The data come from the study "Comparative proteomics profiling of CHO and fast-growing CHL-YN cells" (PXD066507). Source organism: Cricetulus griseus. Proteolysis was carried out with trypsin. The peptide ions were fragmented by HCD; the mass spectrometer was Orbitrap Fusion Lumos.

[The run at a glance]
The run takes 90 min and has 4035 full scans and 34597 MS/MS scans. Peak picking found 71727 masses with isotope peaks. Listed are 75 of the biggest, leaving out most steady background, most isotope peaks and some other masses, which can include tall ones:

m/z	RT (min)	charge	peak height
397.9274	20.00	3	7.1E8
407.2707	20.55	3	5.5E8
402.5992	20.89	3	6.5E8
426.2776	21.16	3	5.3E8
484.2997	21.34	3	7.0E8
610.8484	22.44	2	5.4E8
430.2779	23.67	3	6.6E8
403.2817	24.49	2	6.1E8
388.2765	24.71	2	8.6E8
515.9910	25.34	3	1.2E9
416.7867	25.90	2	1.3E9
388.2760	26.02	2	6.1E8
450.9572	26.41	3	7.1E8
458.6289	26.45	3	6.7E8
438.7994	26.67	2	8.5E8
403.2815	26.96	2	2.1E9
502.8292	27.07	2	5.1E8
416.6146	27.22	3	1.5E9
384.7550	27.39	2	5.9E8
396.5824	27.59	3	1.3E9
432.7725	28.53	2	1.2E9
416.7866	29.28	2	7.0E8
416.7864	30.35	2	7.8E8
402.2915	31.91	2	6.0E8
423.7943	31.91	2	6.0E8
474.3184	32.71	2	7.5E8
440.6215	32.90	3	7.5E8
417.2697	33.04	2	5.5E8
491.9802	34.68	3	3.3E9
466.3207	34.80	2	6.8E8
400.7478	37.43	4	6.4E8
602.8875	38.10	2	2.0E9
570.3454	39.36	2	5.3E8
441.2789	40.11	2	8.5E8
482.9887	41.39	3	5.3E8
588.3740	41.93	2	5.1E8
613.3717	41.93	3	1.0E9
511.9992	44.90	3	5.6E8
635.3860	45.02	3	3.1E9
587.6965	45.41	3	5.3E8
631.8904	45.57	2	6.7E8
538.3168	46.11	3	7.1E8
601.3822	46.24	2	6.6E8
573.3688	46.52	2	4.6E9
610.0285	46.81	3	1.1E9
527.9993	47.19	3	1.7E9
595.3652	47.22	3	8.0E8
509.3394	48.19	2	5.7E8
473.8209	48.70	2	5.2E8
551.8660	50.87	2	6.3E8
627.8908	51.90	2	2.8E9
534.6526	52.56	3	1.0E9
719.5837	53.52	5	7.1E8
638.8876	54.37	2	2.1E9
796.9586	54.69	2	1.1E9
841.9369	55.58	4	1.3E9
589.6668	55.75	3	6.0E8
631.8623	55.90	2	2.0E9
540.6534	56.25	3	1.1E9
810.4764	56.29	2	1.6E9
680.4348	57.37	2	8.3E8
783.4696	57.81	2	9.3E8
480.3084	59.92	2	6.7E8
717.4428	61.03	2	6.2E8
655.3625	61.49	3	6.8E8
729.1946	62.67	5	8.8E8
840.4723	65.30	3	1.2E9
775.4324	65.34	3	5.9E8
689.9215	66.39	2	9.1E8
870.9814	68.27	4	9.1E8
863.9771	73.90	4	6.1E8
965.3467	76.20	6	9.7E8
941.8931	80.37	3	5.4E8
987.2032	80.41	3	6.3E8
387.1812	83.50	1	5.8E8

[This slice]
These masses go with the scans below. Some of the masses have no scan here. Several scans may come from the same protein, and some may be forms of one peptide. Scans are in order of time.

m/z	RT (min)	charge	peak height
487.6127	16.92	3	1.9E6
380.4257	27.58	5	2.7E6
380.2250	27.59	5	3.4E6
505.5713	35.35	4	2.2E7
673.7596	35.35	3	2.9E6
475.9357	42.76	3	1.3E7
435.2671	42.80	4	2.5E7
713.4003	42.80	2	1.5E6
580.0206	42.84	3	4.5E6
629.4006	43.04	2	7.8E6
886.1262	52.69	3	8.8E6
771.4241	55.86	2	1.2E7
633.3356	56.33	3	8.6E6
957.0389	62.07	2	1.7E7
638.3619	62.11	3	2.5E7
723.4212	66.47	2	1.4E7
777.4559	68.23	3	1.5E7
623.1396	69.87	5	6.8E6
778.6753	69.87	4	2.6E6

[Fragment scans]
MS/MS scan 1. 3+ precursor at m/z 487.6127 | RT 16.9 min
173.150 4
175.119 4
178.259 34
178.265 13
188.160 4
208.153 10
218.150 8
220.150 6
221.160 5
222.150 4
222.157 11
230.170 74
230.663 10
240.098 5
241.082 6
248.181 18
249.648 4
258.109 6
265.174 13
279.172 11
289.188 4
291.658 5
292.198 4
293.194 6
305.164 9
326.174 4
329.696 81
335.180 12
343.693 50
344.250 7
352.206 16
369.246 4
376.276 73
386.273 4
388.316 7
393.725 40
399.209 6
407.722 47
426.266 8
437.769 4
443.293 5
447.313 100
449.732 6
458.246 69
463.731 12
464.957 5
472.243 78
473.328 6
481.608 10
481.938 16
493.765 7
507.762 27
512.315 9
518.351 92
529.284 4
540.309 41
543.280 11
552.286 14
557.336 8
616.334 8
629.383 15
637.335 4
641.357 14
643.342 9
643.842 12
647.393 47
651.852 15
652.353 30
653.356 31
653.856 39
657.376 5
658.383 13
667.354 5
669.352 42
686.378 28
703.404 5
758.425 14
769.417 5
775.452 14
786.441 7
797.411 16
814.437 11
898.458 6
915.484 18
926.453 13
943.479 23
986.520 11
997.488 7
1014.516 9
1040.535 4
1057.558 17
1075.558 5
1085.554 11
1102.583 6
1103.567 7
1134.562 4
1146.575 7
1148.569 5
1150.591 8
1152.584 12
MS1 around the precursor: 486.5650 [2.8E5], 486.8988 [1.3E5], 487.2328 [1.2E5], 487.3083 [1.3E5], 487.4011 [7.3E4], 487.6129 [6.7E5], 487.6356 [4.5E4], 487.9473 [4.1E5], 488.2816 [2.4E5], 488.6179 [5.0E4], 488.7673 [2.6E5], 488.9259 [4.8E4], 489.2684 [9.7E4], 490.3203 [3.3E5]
Peaks accounted for:
376.276,y1
447.313,y2
518.351,y3
647.393,y4
775.452,y5
1075.558,y8
386.273,b1
443.293,b2
222.150,b2++
557.336,b3
279.172,b3++
686.378,b4
343.693,b4++
814.437,b5
407.722,b5++
943.479,b6
472.243,b6++
1014.516,b7
507.762,b7++
1085.554,b8
543.280,b8++
629.383,y4-H2O
758.425,y5-NH3
426.266,b2-NH3
540.309,b3-NH3
669.352,b4-NH3
335.180,b4-NH3++
797.411,b5-NH3
399.209,b5-NH3++
926.453,b6-NH3
463.731,b6-NH3++
997.488,b7-NH3
658.383,a4
786.441,a5
915.484,a6
986.520,a7
1057.558,a8
481.608,p-H2O+++
481.938,p-NH3+++
240.098,int(EQ-H2O)
258.109,int(EQ)
230.170,intact tag
Rank 1: [TMT6plex]-RGNEQEAAK[TMT6plex]
Certainty: almost certain
Alternative assignments: n/a

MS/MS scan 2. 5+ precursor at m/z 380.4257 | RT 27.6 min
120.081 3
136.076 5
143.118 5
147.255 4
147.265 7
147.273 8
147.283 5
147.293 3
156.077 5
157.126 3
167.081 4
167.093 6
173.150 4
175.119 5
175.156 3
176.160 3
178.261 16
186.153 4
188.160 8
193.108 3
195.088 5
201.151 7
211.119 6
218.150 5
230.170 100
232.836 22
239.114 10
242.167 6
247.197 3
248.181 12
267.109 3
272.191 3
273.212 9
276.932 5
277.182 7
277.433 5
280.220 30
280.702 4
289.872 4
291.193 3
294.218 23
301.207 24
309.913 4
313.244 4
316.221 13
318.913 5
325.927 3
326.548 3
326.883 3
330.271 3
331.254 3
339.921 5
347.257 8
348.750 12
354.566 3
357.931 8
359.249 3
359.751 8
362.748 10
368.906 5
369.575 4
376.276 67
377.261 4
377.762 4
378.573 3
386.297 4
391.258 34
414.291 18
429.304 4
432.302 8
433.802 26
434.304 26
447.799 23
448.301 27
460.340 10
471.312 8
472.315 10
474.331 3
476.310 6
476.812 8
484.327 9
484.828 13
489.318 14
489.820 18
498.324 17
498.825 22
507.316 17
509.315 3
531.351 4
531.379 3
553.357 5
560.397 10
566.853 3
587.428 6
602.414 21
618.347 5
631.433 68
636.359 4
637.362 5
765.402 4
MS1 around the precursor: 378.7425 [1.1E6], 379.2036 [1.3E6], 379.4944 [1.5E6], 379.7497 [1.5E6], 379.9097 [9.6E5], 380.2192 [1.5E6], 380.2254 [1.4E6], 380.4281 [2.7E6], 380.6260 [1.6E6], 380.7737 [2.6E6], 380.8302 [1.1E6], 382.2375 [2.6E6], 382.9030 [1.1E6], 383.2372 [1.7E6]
Peaks accounted for:
376.276,y1
507.316,y2
636.359,y3
765.402,y4
587.428,b1
294.218,b1++
362.748,b2++
242.167,b2+++
391.258,b3++
447.799,b4++
498.324,b5++
566.853,b6++
359.249,y1-NH3
618.347,y3-H2O
489.318,b5-H2O++
230.170,intact tag
448.301,b4++ iso1
489.820,b5-H2O++ iso1
498.825,b5++ iso1
637.362,y3 iso1
Rank 1: [TMT6plex]-K[TMT6plex]HGLTHEEMK[TMT6plex] at M+1
Certainty: almost certain
Alternative assignments: n/a

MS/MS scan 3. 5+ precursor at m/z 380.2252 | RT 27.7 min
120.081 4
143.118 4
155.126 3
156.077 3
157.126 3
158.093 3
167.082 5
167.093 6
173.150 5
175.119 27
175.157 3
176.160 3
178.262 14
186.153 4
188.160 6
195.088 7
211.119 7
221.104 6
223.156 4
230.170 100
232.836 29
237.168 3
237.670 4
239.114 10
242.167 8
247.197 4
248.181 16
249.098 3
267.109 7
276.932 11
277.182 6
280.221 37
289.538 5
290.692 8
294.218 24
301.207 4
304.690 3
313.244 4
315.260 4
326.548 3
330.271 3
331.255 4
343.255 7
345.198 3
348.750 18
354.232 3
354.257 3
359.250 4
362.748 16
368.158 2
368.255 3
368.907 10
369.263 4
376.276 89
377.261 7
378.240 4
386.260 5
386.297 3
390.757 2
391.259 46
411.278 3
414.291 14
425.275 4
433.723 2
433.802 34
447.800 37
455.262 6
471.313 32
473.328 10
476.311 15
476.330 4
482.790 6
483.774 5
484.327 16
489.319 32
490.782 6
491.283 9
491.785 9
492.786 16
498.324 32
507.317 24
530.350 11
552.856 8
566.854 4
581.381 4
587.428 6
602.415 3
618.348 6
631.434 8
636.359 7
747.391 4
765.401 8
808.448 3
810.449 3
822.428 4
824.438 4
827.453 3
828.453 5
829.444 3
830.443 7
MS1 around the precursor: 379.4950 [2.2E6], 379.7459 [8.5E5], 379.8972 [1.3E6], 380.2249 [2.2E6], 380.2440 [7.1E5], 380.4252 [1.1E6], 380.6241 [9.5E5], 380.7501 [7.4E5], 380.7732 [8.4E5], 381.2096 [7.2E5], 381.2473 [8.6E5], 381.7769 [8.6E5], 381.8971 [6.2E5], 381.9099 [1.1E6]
Peaks accounted for:
376.276,y1
507.317,y2
636.359,y3
765.401,y4
587.428,b1
294.218,b1++
362.748,b2++
242.167,b2+++
391.259,b3++
447.800,b4++
498.324,b5++
566.854,b6++
378.240,b6+++
359.250,y1-NH3
618.348,y3-H2O
747.391,y4-H2O
354.232,b2-NH3++
489.319,b5-H2O++
368.158,int(THE)
230.170,intact tag
Rank 1: [TMT6plex]-K[TMT6plex]HGLTHEEMK[TMT6plex]
Certainty: almost certain
Alternative assignments: n/a

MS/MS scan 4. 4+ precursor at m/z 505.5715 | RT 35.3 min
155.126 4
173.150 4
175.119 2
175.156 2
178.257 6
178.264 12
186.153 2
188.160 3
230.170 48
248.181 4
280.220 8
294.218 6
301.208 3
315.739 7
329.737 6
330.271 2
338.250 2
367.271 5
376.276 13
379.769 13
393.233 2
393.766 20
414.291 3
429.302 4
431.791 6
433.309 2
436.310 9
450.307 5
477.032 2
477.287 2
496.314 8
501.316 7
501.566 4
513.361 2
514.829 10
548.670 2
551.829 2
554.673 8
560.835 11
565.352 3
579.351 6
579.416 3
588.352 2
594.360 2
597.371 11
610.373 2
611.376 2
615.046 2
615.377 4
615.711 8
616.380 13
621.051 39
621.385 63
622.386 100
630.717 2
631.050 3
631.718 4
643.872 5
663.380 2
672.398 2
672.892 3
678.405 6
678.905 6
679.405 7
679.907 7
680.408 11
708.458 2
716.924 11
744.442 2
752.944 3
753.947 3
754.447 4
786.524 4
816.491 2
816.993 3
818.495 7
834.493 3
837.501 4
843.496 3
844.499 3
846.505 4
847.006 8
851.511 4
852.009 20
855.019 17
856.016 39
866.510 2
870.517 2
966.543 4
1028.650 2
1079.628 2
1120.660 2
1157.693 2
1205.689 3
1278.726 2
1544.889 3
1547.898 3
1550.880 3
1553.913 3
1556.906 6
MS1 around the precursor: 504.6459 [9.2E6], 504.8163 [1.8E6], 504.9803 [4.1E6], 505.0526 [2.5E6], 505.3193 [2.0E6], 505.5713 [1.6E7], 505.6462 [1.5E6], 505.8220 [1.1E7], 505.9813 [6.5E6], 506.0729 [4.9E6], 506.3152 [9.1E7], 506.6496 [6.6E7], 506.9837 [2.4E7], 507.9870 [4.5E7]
Peaks accounted for:
376.276,y1
367.271,y2++
431.791,y3++
496.314,y4++
1120.660,y5
560.835,y5++
716.924,y8++
294.218,b1++
329.737,b2++
786.524,b3
393.766,b3++
450.307,b4++
1028.650,b5
514.829,b5++
1157.693,b6
579.351,b6++
643.872,b7++
548.670,b8+++
551.829,y5-H2O++
672.398,y7-H2O++
672.892,y7-NH3++
501.316,p-NH3++++
230.170,intact tag
501.566,p-NH3++++ iso1
Rank 1: [TMT6plex]-K[TMT6plex]AQIEEEK[TMT6plex]K[TMT6plex]
Certainty: almost certain
Alternative assignments: n/a

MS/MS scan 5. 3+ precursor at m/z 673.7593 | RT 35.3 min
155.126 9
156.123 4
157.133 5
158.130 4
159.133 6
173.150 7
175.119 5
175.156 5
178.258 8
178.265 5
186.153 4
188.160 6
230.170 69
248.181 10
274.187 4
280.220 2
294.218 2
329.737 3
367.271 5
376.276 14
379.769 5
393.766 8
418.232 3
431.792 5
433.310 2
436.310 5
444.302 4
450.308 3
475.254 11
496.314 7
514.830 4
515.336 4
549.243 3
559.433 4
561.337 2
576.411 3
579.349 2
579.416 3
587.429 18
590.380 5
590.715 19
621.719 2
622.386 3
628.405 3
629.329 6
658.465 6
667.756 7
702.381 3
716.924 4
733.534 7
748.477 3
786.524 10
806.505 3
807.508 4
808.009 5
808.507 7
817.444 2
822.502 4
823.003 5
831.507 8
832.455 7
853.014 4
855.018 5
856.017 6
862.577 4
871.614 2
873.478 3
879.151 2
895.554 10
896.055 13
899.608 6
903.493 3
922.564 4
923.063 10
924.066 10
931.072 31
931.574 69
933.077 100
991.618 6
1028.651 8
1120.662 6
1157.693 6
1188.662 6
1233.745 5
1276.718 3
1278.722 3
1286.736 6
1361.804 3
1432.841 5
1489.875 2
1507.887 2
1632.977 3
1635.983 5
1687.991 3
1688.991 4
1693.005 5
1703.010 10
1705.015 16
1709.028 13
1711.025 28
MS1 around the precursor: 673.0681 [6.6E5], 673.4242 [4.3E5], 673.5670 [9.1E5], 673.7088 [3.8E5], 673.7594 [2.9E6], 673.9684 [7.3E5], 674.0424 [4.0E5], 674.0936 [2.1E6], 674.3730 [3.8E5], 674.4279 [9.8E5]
Same neutral mass as scan 4, in a different charge state and at about the same time. Recurring here: that scan's b6, b6++, y1, y2++, y3++, y4++, y5 and y8++.
Peaks accounted for:
376.276,y1
733.534,y2
367.271,y2++
862.577,y3
431.792,y3++
991.618,y4
496.314,y4++
1120.662,y5
1233.745,y6
1361.804,y7
1432.841,y8
716.924,y8++
587.429,b1
294.218,b1++
658.465,b2
329.737,b2++
786.524,b3
393.766,b3++
899.608,b4
450.308,b4++
1028.651,b5
514.830,b5++
1157.693,b6
579.349,b6++
1286.736,b7
822.502,b8++
559.433,a1
871.614,a4
667.756,p-H2O+++
230.170,intact tag
515.336,b5++ iso1
823.003,b8++ iso1
Rank 1: [TMT6plex]-K[TMT6plex]AQIEEEK[TMT6plex]K[TMT6plex]
Certainty: almost certain
Alternative assignments: n/a

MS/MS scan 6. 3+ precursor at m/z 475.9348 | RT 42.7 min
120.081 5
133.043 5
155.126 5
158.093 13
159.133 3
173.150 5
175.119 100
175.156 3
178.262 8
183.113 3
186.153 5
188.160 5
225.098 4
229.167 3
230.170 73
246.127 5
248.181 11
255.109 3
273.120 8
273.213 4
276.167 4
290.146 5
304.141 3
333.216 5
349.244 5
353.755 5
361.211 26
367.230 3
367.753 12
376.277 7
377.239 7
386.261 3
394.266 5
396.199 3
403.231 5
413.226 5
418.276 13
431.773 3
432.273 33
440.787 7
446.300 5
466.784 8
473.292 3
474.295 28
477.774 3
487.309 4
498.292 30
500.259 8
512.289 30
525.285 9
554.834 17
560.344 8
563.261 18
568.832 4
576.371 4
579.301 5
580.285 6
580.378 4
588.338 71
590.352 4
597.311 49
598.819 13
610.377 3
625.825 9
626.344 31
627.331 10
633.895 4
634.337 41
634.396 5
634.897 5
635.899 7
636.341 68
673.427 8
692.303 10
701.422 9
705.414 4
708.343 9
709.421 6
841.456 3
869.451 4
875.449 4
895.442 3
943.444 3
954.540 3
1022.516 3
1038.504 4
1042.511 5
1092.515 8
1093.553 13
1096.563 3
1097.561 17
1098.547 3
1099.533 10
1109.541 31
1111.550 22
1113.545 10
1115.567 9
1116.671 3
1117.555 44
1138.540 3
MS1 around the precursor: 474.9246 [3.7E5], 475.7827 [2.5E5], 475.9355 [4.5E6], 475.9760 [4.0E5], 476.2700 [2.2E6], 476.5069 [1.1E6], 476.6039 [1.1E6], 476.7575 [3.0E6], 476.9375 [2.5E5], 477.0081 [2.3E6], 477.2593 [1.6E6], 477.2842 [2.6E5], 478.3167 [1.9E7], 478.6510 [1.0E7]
Peaks accounted for:
175.119,y1
290.146,y2
403.231,y3
563.261,y4
692.303,y5
525.285,y6++
377.239,b1
367.753,b2++
432.273,b3++
512.289,b4++
568.832,b5++
626.344,b6++
158.093,y1-NH3
273.120,y2-NH3
349.244,a1
120.081,imm. F
133.043,imm. C(cam)
230.170,intact tag
Rank 1: [TMT6plex]-FK[TMT6plex]EC[Carbamidomethyl]LDR
Certainty: almost certain
Alternative assignments: n/a

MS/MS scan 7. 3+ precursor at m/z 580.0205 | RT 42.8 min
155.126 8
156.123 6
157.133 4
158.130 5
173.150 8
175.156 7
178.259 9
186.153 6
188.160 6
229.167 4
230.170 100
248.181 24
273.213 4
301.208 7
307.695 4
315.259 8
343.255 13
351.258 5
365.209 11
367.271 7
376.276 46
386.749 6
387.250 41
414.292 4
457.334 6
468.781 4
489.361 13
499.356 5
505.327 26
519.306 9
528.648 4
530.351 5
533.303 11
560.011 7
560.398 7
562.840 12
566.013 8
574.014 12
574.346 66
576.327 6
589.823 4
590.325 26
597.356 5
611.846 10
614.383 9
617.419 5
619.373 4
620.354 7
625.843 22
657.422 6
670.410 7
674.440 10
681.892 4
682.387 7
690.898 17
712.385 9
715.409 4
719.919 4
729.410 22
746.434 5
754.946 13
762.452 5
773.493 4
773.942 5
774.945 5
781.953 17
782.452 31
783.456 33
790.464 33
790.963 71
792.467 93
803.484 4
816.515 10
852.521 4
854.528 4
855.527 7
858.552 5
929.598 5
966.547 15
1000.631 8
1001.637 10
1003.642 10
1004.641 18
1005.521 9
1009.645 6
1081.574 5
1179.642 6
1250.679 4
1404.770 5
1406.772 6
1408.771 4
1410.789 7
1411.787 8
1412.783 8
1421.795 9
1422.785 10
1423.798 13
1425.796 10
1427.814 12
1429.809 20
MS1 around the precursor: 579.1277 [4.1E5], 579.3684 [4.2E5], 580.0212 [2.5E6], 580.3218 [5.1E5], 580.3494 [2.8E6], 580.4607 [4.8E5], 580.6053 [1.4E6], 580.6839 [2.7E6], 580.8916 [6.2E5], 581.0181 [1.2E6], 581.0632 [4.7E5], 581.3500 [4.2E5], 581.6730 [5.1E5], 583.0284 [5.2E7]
Peaks accounted for:
376.276,y1
367.271,y2++
1009.645,y4
505.327,y4++
562.840,y5++
620.354,y6++
343.255,b1
499.356,b2
614.383,b3
307.695,b3++
729.410,b4
365.209,b4++
1005.521,b6
681.892,b7++
611.846,y6-NH3++
597.356,b3-NH3
712.385,b4-NH3
315.259,a1
574.014,p-H2O+++
574.346,p-NH3+++
230.170,intact tag
Rank 1: [TMT6plex]-LRDDFEK[TMT6plex]K[TMT6plex]
Certainty: almost certain
Alternative assignments: n/a
Probably co-isolated: [TMT6plex]-AK[TMT6plex]DYENAIK[TMT6plex] (3+), giving y2 489.361, y3 560.398, y4 674.440, b3 773.493, y5 803.484, y6 966.547, y7 1081.574, b6 1179.642, b7 1250.679

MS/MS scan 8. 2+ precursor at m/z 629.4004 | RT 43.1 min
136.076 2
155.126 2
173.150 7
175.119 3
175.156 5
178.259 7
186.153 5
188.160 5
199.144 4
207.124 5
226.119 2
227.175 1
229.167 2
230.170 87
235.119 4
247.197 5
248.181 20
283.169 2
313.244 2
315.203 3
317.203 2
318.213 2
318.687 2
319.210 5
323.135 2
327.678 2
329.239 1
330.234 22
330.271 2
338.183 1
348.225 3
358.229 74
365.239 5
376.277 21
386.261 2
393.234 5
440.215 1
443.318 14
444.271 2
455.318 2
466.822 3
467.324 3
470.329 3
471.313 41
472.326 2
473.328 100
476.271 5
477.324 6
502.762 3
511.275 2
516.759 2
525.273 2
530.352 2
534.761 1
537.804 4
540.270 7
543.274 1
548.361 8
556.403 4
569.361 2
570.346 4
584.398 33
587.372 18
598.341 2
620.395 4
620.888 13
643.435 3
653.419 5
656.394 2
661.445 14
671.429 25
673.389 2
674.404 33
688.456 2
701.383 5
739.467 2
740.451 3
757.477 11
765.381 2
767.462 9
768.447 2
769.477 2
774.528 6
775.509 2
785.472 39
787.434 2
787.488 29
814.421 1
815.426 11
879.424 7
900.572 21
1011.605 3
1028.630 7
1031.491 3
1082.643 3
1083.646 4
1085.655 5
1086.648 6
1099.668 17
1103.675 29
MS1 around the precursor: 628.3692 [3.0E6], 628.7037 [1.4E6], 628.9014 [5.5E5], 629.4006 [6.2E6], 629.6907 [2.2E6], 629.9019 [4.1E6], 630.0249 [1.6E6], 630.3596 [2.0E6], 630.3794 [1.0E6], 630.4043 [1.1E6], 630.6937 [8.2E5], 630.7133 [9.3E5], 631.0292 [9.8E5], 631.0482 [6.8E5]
Peaks accounted for:
376.277,y1
473.328,y2
587.372,y3
674.404,y4
787.488,y5
900.572,y6
358.229,b1
471.313,b2
584.398,b3
671.429,b4
785.472,b5
455.318,y2-H2O
569.361,y3-H2O
570.346,y3-NH3
656.394,y4-H2O
769.477,y5-H2O
653.419,b4-H2O
767.462,b5-H2O
768.447,b5-NH3
330.234,a1
443.318,a2
556.403,a3
643.435,a4
757.477,a5
620.395,p-H2O++
620.888,p-NH3++
227.175,int(IL)
230.170,intact tag
Rank 1: [TMT6plex]-QILSNPK[TMT6plex]
Certainty: almost certain
Alternative assignments: n/a

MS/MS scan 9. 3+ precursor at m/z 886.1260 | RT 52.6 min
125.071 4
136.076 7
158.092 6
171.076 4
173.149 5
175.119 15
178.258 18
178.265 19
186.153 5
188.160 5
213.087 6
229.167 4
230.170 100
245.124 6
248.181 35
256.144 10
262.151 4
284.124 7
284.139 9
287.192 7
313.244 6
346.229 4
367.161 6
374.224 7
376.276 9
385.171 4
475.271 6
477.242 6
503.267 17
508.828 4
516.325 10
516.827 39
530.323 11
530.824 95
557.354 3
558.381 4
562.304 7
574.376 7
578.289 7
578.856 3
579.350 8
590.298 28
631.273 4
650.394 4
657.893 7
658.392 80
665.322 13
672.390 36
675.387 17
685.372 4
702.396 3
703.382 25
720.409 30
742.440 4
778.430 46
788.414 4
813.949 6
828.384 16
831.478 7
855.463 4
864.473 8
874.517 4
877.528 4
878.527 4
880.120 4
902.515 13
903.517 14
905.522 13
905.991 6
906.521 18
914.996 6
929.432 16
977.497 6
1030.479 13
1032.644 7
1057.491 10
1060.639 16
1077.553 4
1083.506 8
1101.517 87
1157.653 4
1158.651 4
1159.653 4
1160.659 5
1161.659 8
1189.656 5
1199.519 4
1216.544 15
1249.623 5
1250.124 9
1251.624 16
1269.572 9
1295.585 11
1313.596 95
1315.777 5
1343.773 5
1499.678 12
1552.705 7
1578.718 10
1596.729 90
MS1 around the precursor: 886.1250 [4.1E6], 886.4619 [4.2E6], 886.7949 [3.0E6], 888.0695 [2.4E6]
Peaks accounted for:
175.119,y1
262.151,y2
477.242,y5
578.289,y6
665.322,y7
828.384,y8
929.432,y9
1030.479,y10
1101.517,y11
1216.544,y12
1313.596,y13
1499.678,y14
1596.729,y15
977.497,y16++
1077.553,y18++
287.192,b1
374.224,b2
503.267,b3
590.298,b4
703.382,b5
1060.639,b6
530.824,b6++
579.350,b7++
1343.773,b8
672.390,b8++
778.430,b10++
813.949,b11++
864.473,b12++
914.996,b13++
158.092,y1-NH3
245.124,y2-NH3
1083.506,y11-H2O
1199.519,y12-NH3
1295.585,y13-H2O
1578.718,y15-H2O
685.372,b5-H2O
855.463,b12-H2O++
905.991,b13-H2O++
346.229,a2
475.271,a3
562.304,a4
675.387,a5
1032.644,a6
1315.777,a8
880.120,p-H2O+++
213.087,int(PD)
256.144,int(PW-CO)
284.124,int(PDA)
284.139,int(PW)
385.171,int(PDAT)
558.381,int(SLK[TMT6plex])
136.076,imm. Y
230.170,intact tag
Rank 1: [TMT6plex]-GSESLK[TMT6plex]PWPDATTYSTGSASR
Certainty: almost certain
Alternative assignments: n/a

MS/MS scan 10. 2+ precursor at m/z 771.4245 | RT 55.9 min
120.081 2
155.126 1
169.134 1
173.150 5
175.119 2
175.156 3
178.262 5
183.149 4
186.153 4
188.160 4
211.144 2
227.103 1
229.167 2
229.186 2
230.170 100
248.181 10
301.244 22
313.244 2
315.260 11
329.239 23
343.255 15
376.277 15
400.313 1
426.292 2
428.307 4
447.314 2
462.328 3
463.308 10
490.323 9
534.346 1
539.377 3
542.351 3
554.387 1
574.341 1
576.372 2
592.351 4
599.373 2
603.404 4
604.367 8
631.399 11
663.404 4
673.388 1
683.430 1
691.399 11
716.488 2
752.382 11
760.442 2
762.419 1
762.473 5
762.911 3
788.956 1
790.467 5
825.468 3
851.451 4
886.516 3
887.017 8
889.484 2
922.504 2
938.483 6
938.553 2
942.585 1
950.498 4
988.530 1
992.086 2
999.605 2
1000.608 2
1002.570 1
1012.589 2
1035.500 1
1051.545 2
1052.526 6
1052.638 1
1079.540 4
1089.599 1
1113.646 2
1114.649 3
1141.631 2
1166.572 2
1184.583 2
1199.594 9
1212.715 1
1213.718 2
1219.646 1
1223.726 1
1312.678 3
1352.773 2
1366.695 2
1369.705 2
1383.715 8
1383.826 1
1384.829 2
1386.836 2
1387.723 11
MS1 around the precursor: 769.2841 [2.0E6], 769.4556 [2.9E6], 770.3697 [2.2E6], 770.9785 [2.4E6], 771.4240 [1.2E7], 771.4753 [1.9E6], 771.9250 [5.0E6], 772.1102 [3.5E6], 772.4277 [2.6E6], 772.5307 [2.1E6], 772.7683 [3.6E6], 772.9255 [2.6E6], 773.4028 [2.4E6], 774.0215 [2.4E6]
Peaks accounted for:
376.277,y1
463.308,y2
592.351,y3
752.382,y4
851.451,y5
938.483,y6
1052.526,y7
1199.594,y8
343.255,b1
490.323,b2
604.367,b3
691.399,b4
790.467,b5
950.498,b6
1079.540,b7
1166.572,b8
574.341,y3-H2O
1035.500,y7-NH3
673.388,b4-H2O
315.260,a1
462.328,a2
576.372,a3
663.404,a4
762.473,a5
922.504,a6
1051.545,a7
762.419,p-H2O++
762.911,p-NH3++
120.081,imm. F
230.170,intact tag
Rank 1: [TMT6plex]-LFNSVC[Carbamidomethyl]ESK[TMT6plex]
Certainty: almost certain
Alternative assignments: n/a
Probably co-isolated: [TMT6plex]-VPIPVK[TMT6plex]ESIEEPSAK[TMT6plex] (3+), giving b2 426.292, y2 447.314, y3 534.346, b3 539.377, y4 631.399, y5 760.442, y6 889.484, y7 1002.570, y8 1089.599

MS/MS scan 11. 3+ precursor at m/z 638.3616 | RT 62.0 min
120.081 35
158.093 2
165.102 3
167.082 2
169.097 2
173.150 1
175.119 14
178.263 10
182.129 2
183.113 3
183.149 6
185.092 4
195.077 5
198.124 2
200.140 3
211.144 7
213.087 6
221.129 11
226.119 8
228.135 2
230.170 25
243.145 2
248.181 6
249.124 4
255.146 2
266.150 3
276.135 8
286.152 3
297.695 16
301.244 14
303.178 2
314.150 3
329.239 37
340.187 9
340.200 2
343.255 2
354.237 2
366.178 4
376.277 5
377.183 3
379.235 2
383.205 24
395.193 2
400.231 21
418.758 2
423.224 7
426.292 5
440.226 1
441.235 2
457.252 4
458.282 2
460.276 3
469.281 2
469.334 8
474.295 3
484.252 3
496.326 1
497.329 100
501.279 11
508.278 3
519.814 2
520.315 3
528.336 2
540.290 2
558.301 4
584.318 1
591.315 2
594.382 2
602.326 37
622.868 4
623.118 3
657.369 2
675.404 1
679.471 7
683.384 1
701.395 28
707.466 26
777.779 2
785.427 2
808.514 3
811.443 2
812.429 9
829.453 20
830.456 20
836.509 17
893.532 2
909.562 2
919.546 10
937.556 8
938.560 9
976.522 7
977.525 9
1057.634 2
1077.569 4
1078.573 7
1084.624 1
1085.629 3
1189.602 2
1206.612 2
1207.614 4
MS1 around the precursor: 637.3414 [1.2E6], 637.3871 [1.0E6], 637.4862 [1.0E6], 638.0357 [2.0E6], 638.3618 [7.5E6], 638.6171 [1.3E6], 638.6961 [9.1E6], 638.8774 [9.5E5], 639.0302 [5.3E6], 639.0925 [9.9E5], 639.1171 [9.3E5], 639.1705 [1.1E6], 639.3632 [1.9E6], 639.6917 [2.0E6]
Peaks accounted for:
175.119,y1
303.178,y2
400.231,y3
501.279,y4
602.326,y5
701.395,y6
829.453,y7
976.522,y8
1077.569,y9
1206.612,y10
329.239,b1
426.292,b2
497.329,b3
594.382,b4
707.466,b5
836.509,b6
937.556,b7
1084.624,b8
158.093,y1-NH3
286.152,y2-NH3
383.205,y3-NH3
484.252,y4-NH3
584.318,y5-H2O
683.384,y6-H2O
811.443,y7-H2O
812.429,y7-NH3
919.546,b7-H2O
301.244,a1
469.334,a3
679.471,a5
808.514,a6
909.562,a7
169.097,int(PA)
183.149,int(PL-CO)
198.124,int(PQ-CO)
200.140,int(QV-CO)
211.144,int(PL)
221.129,int(TF-CO)
226.119,int(PQ)
228.135,int(QV)
249.124,int(TF)
266.150,int(PAP)
276.135,int(FQ)
340.187,int(PLE)
377.183,int(TFQ)
379.235,int(PAPL)
441.235,int(PLET)
508.278,int(PAPLE)
120.081,imm. F
230.170,intact tag
830.456,y7 iso1
938.560,b7 iso1
Rank 1: [TMT6plex]-VPAPLETFQVTTPQR
Certainty: almost certain
Alternative assignments: n/a

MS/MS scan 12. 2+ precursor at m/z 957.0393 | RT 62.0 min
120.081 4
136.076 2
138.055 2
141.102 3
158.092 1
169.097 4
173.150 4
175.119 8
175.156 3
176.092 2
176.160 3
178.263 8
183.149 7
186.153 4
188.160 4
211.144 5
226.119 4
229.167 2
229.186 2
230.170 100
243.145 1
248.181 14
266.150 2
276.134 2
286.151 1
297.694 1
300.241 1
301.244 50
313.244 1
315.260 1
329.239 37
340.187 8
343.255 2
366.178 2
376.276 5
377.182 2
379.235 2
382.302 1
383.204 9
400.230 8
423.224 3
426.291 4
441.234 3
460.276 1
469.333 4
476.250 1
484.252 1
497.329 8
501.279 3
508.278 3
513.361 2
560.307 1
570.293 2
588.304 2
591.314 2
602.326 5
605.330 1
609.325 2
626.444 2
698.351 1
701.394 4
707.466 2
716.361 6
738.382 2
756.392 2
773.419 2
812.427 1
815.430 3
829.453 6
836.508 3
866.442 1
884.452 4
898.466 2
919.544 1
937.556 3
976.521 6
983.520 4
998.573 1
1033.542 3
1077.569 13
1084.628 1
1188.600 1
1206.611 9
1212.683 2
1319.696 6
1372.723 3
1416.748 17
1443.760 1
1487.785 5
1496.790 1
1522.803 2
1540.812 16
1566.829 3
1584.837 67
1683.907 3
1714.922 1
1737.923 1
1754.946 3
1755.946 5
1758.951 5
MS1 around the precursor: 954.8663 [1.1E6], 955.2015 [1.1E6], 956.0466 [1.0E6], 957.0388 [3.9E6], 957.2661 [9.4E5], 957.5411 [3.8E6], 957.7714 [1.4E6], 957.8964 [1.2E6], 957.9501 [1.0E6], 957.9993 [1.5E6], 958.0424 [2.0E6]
The same neutral mass as scan 11, at another charge and at about the same time. Shared peaks include that scan's y3, y4, y5, y6, y7, y8, y9 and y10.
Peaks accounted for:
175.119,y1
400.230,y3
501.279,y4
602.326,y5
701.394,y6
829.453,y7
976.521,y8
1077.569,y9
1206.611,y10
1319.696,y11
1416.748,y12
1487.785,y13
1584.837,y14
329.239,b1
426.291,b2
497.329,b3
707.466,b5
836.508,b6
937.556,b7
1084.628,b8
1212.683,b9
158.092,y1-NH3
286.151,y2-NH3
383.204,y3-NH3
484.252,y4-NH3
812.427,y7-NH3
1188.600,y10-H2O
1566.829,y14-H2O
919.544,b7-H2O
301.244,a1
469.333,a3
141.102,int(PA-CO)
169.097,int(PA)
183.149,int(PL-CO)
211.144,int(PL)
226.119,int(PQ)
266.150,int(PAP)
276.134,int(FQ)
340.187,int(PLE)
377.182,int(TFQ)
379.235,int(PAPL)
441.234,int(PLET)
476.250,int(TFQV)
508.278,int(PAPLE)
588.304,int(PLETF)
609.325,int(PAPLET)
716.361,int(PLETFQ)
120.081,imm. F
230.170,intact tag
Rank 1: [TMT6plex]-VPAPLETFQVTTPQR
Certainty: almost certain
Alternative assignments: n/a

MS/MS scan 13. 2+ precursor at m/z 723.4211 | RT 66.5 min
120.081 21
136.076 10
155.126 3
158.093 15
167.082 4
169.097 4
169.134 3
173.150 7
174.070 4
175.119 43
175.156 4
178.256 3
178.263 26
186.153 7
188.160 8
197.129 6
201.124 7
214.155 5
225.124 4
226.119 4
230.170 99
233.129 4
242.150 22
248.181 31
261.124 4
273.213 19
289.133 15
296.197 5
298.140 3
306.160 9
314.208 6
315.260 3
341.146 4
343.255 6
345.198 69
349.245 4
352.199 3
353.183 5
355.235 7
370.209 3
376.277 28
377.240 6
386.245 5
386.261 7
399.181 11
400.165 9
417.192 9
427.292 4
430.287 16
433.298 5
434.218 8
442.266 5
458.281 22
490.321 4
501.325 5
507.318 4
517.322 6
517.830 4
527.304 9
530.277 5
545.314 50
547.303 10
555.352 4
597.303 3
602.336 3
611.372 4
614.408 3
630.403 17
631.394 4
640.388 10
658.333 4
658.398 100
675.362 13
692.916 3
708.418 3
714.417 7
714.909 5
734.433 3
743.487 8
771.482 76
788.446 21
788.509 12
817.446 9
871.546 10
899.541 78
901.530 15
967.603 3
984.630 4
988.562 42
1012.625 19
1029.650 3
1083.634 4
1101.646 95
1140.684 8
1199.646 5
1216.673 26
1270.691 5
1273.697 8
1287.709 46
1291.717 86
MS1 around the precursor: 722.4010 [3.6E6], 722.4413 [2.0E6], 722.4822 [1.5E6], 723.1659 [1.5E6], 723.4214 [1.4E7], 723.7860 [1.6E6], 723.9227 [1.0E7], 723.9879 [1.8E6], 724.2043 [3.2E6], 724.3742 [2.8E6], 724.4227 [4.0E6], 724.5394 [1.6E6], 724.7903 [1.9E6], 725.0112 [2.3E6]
Peaks accounted for:
175.119,y1
306.160,y2
434.218,y3
547.303,y4
675.362,y5
788.446,y6
901.530,y7
988.562,y8
1101.646,y9
345.198,b1
458.281,b2
545.314,b3
658.398,b4
771.482,b5
899.541,b6
1012.625,b7
1140.684,b8
158.093,y1-NH3
289.133,y2-NH3
417.192,y3-NH3
530.277,y4-NH3
658.333,y5-NH3
1083.634,y9-H2O
527.304,b3-H2O
640.388,b4-H2O
430.287,a2
517.322,a3
630.403,a4
743.487,a5
871.546,a6
984.630,a7
714.417,p-H2O++
714.909,p-NH3++
201.124,int(LS)
214.155,int(LQ-CO)
242.150,int(LQ)
296.197,int(LSL-H2O)
314.208,int(LSL)
355.235,int(LLQ)
370.209,int(QIQ)
427.292,int(LSLL)
442.266,int(SLLQ)
230.170,intact tag
Rank 1: [TMT6plex]-DLSLLQIQMR
Certainty: almost certain
Alternative assignments: n/a

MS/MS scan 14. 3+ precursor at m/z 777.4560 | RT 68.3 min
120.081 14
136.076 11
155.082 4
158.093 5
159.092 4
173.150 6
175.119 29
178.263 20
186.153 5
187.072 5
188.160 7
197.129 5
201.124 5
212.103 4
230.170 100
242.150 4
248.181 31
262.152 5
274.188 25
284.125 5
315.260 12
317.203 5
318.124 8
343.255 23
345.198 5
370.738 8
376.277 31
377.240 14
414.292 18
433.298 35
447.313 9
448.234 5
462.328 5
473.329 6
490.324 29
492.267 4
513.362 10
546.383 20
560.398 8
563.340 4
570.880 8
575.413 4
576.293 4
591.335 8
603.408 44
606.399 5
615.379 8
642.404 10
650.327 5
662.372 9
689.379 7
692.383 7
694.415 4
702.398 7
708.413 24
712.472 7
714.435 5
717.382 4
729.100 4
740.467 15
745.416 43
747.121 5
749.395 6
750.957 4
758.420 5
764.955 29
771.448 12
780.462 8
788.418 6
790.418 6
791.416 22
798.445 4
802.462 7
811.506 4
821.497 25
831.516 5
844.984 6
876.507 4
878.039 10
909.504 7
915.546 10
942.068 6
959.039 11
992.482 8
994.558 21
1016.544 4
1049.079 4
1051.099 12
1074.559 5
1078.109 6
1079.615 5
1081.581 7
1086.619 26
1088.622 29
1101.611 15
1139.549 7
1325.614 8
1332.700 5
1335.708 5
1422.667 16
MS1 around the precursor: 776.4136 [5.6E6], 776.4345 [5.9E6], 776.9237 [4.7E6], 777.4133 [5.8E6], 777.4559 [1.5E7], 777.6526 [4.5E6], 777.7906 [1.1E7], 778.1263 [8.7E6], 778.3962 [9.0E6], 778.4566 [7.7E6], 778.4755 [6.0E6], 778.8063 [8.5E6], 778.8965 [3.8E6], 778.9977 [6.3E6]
Peaks accounted for:
175.119,y1
448.234,y3
576.293,y4
689.379,y5
802.462,y6
915.546,y7
1101.611,y9
780.462,y11++
844.984,y12++
909.504,y13++
959.039,y14++
994.558,y15++
343.255,b1
414.292,b2
513.362,b3
642.404,b4
771.448,b5
615.379,b7++
708.413,b9++
764.955,b10++
821.497,b11++
878.039,b12++
942.068,b13++
158.093,y1-NH3
318.124,y2-NH3
315.260,a1
230.170,intact tag
Rank 1: [TMT6plex]-LAVEETK[TMT6plex]GELLLQLC[Carbamidomethyl]R
Certainty: almost certain
Alternative assignments: n/a

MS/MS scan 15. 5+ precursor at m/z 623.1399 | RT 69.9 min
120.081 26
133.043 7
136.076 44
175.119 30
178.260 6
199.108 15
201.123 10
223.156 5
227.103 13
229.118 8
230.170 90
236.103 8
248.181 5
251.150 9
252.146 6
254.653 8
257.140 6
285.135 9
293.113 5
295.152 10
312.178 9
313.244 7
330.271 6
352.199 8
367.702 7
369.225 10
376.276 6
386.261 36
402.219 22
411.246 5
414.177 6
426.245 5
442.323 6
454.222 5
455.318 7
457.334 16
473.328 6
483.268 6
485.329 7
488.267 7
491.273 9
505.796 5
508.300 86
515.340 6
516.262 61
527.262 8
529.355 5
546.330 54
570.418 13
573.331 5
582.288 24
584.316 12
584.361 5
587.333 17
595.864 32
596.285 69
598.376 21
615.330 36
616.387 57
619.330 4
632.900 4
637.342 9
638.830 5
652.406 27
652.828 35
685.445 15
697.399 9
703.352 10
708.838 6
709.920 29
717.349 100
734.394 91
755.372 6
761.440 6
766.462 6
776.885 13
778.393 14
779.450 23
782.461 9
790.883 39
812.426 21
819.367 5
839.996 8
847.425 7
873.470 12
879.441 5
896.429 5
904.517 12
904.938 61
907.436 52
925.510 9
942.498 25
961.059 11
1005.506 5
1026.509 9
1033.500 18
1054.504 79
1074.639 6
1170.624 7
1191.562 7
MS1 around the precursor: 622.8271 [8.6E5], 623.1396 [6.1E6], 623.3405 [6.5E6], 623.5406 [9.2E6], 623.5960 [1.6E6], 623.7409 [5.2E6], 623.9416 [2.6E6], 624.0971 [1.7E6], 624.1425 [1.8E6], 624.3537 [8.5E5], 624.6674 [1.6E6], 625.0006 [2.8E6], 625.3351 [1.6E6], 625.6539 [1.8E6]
Peaks accounted for:
175.119,y1
312.178,y2
411.246,y3
508.300,y4
254.653,y4++
637.342,y5
734.394,y6
367.702,y6++
546.330,y7++
595.864,y8++
652.406,y9++
709.920,y10++
766.462,y11++
839.996,y12++
904.517,y13++
961.059,y14++
942.498,y21+++
402.219,b2
516.262,b3
615.330,b4
778.393,b5
907.436,b6
1054.504,b7
1191.562,b8
596.285,b8++
652.828,b9++
717.349,b10++
790.883,b11++
847.425,b12++
904.938,b13++
295.152,y2-NH3
491.273,y4-NH3
619.330,y5-H2O
708.838,b10-NH3++
896.429,b13-NH3++
488.267,a3
587.333,a4
879.441,a6
1026.509,a7
199.108,int(PE-CO)
201.123,int(LD-CO)
223.156,int(HL-CO)
227.103,int(PE)
229.118,int(LD)
251.150,int(HL)
257.140,int(FH-CO)
285.135,int(FH)
293.113,int(YE)
414.177,int(EFH)
455.318,int(K[TMT6plex]P)
457.334,int(VK[TMT6plex])
527.262,int(EFHL)
570.418,int(LVK[TMT6plex])
584.361,int(K[TMT6plex]PE)
685.445,int(DLVK[TMT6plex])
120.081,imm. F
136.076,imm. Y
230.170,intact tag
Rank 1: [TMT6plex]-GDNVYEFHLEFLDLVK[TMT6plex]PEPVHR
Certainty: almost certain
Alternative assignments: n/a

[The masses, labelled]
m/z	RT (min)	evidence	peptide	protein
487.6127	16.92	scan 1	[TMT6plex]-RGNEQEAAK[TMT6plex]	Thrap3
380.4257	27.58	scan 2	[TMT6plex]-K[TMT6plex]HGLTHEEMK[TMT6plex] at M+1	Thrap3
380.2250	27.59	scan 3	[TMT6plex]-K[TMT6plex]HGLTHEEMK[TMT6plex]	Thrap3
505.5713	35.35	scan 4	[TMT6plex]-K[TMT6plex]AQIEEEK[TMT6plex]K[TMT6plex]	Naa15
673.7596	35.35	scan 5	[TMT6plex]-K[TMT6plex]AQIEEEK[TMT6plex]K[TMT6plex]	Naa15
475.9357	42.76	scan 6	[TMT6plex]-FK[TMT6plex]EC[Carbamidomethyl]LDR	Naa15
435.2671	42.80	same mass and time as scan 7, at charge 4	[TMT6plex]-LRDDFEK[TMT6plex]K[TMT6plex]	Thrap3
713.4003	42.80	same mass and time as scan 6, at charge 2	[TMT6plex]-FK[TMT6plex]EC[Carbamidomethyl]LDR	Naa15
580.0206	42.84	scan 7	[TMT6plex]-LRDDFEK[TMT6plex]K[TMT6plex]	Thrap3
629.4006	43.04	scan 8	[TMT6plex]-QILSNPK[TMT6plex]	Naa15
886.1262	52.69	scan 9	[TMT6plex]-GSESLK[TMT6plex]PWPDATTYSTGSASR	Thrap3
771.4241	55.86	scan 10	[TMT6plex]-LFNSVC[Carbamidomethyl]ESK[TMT6plex]	Naa15
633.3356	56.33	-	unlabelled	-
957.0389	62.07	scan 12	[TMT6plex]-VPAPLETFQVTTPQR	Lbr
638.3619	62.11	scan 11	[TMT6plex]-VPAPLETFQVTTPQR	Lbr
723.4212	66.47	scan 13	[TMT6plex]-DLSLLQIQMR	Naa15
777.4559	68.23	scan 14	[TMT6plex]-LAVEETK[TMT6plex]GELLLQLC[Carbamidomethyl]R	Naa15
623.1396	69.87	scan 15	[TMT6plex]-GDNVYEFHLEFLDLVK[TMT6plex]PEPVHR	Hacd3
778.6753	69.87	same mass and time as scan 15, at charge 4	[TMT6plex]-GDNVYEFHLEFLDLVK[TMT6plex]PEPVHR	Hacd3

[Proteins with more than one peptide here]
- Scans 1, 2, 3, 7 and 9: 4 peptides of Thyroid hormone receptor-associated protein 3 (Thrap3, A0A8C2LF43). These scans cover residues 216-236, 411-418, 658-666 and 686-695 of its 952 residues.
- Scans 4, 5, 6, 8, 10, 13 and 14: 6 peptides of N-alpha-acetyltransferase 15, NatA auxiliary subunit isoform X2 (Naa15, A0A8C2MAB8). These scans cover residues 35-41, 119-128, 224-239, 306-312, 605-613 and 715-723 of its 865 residues.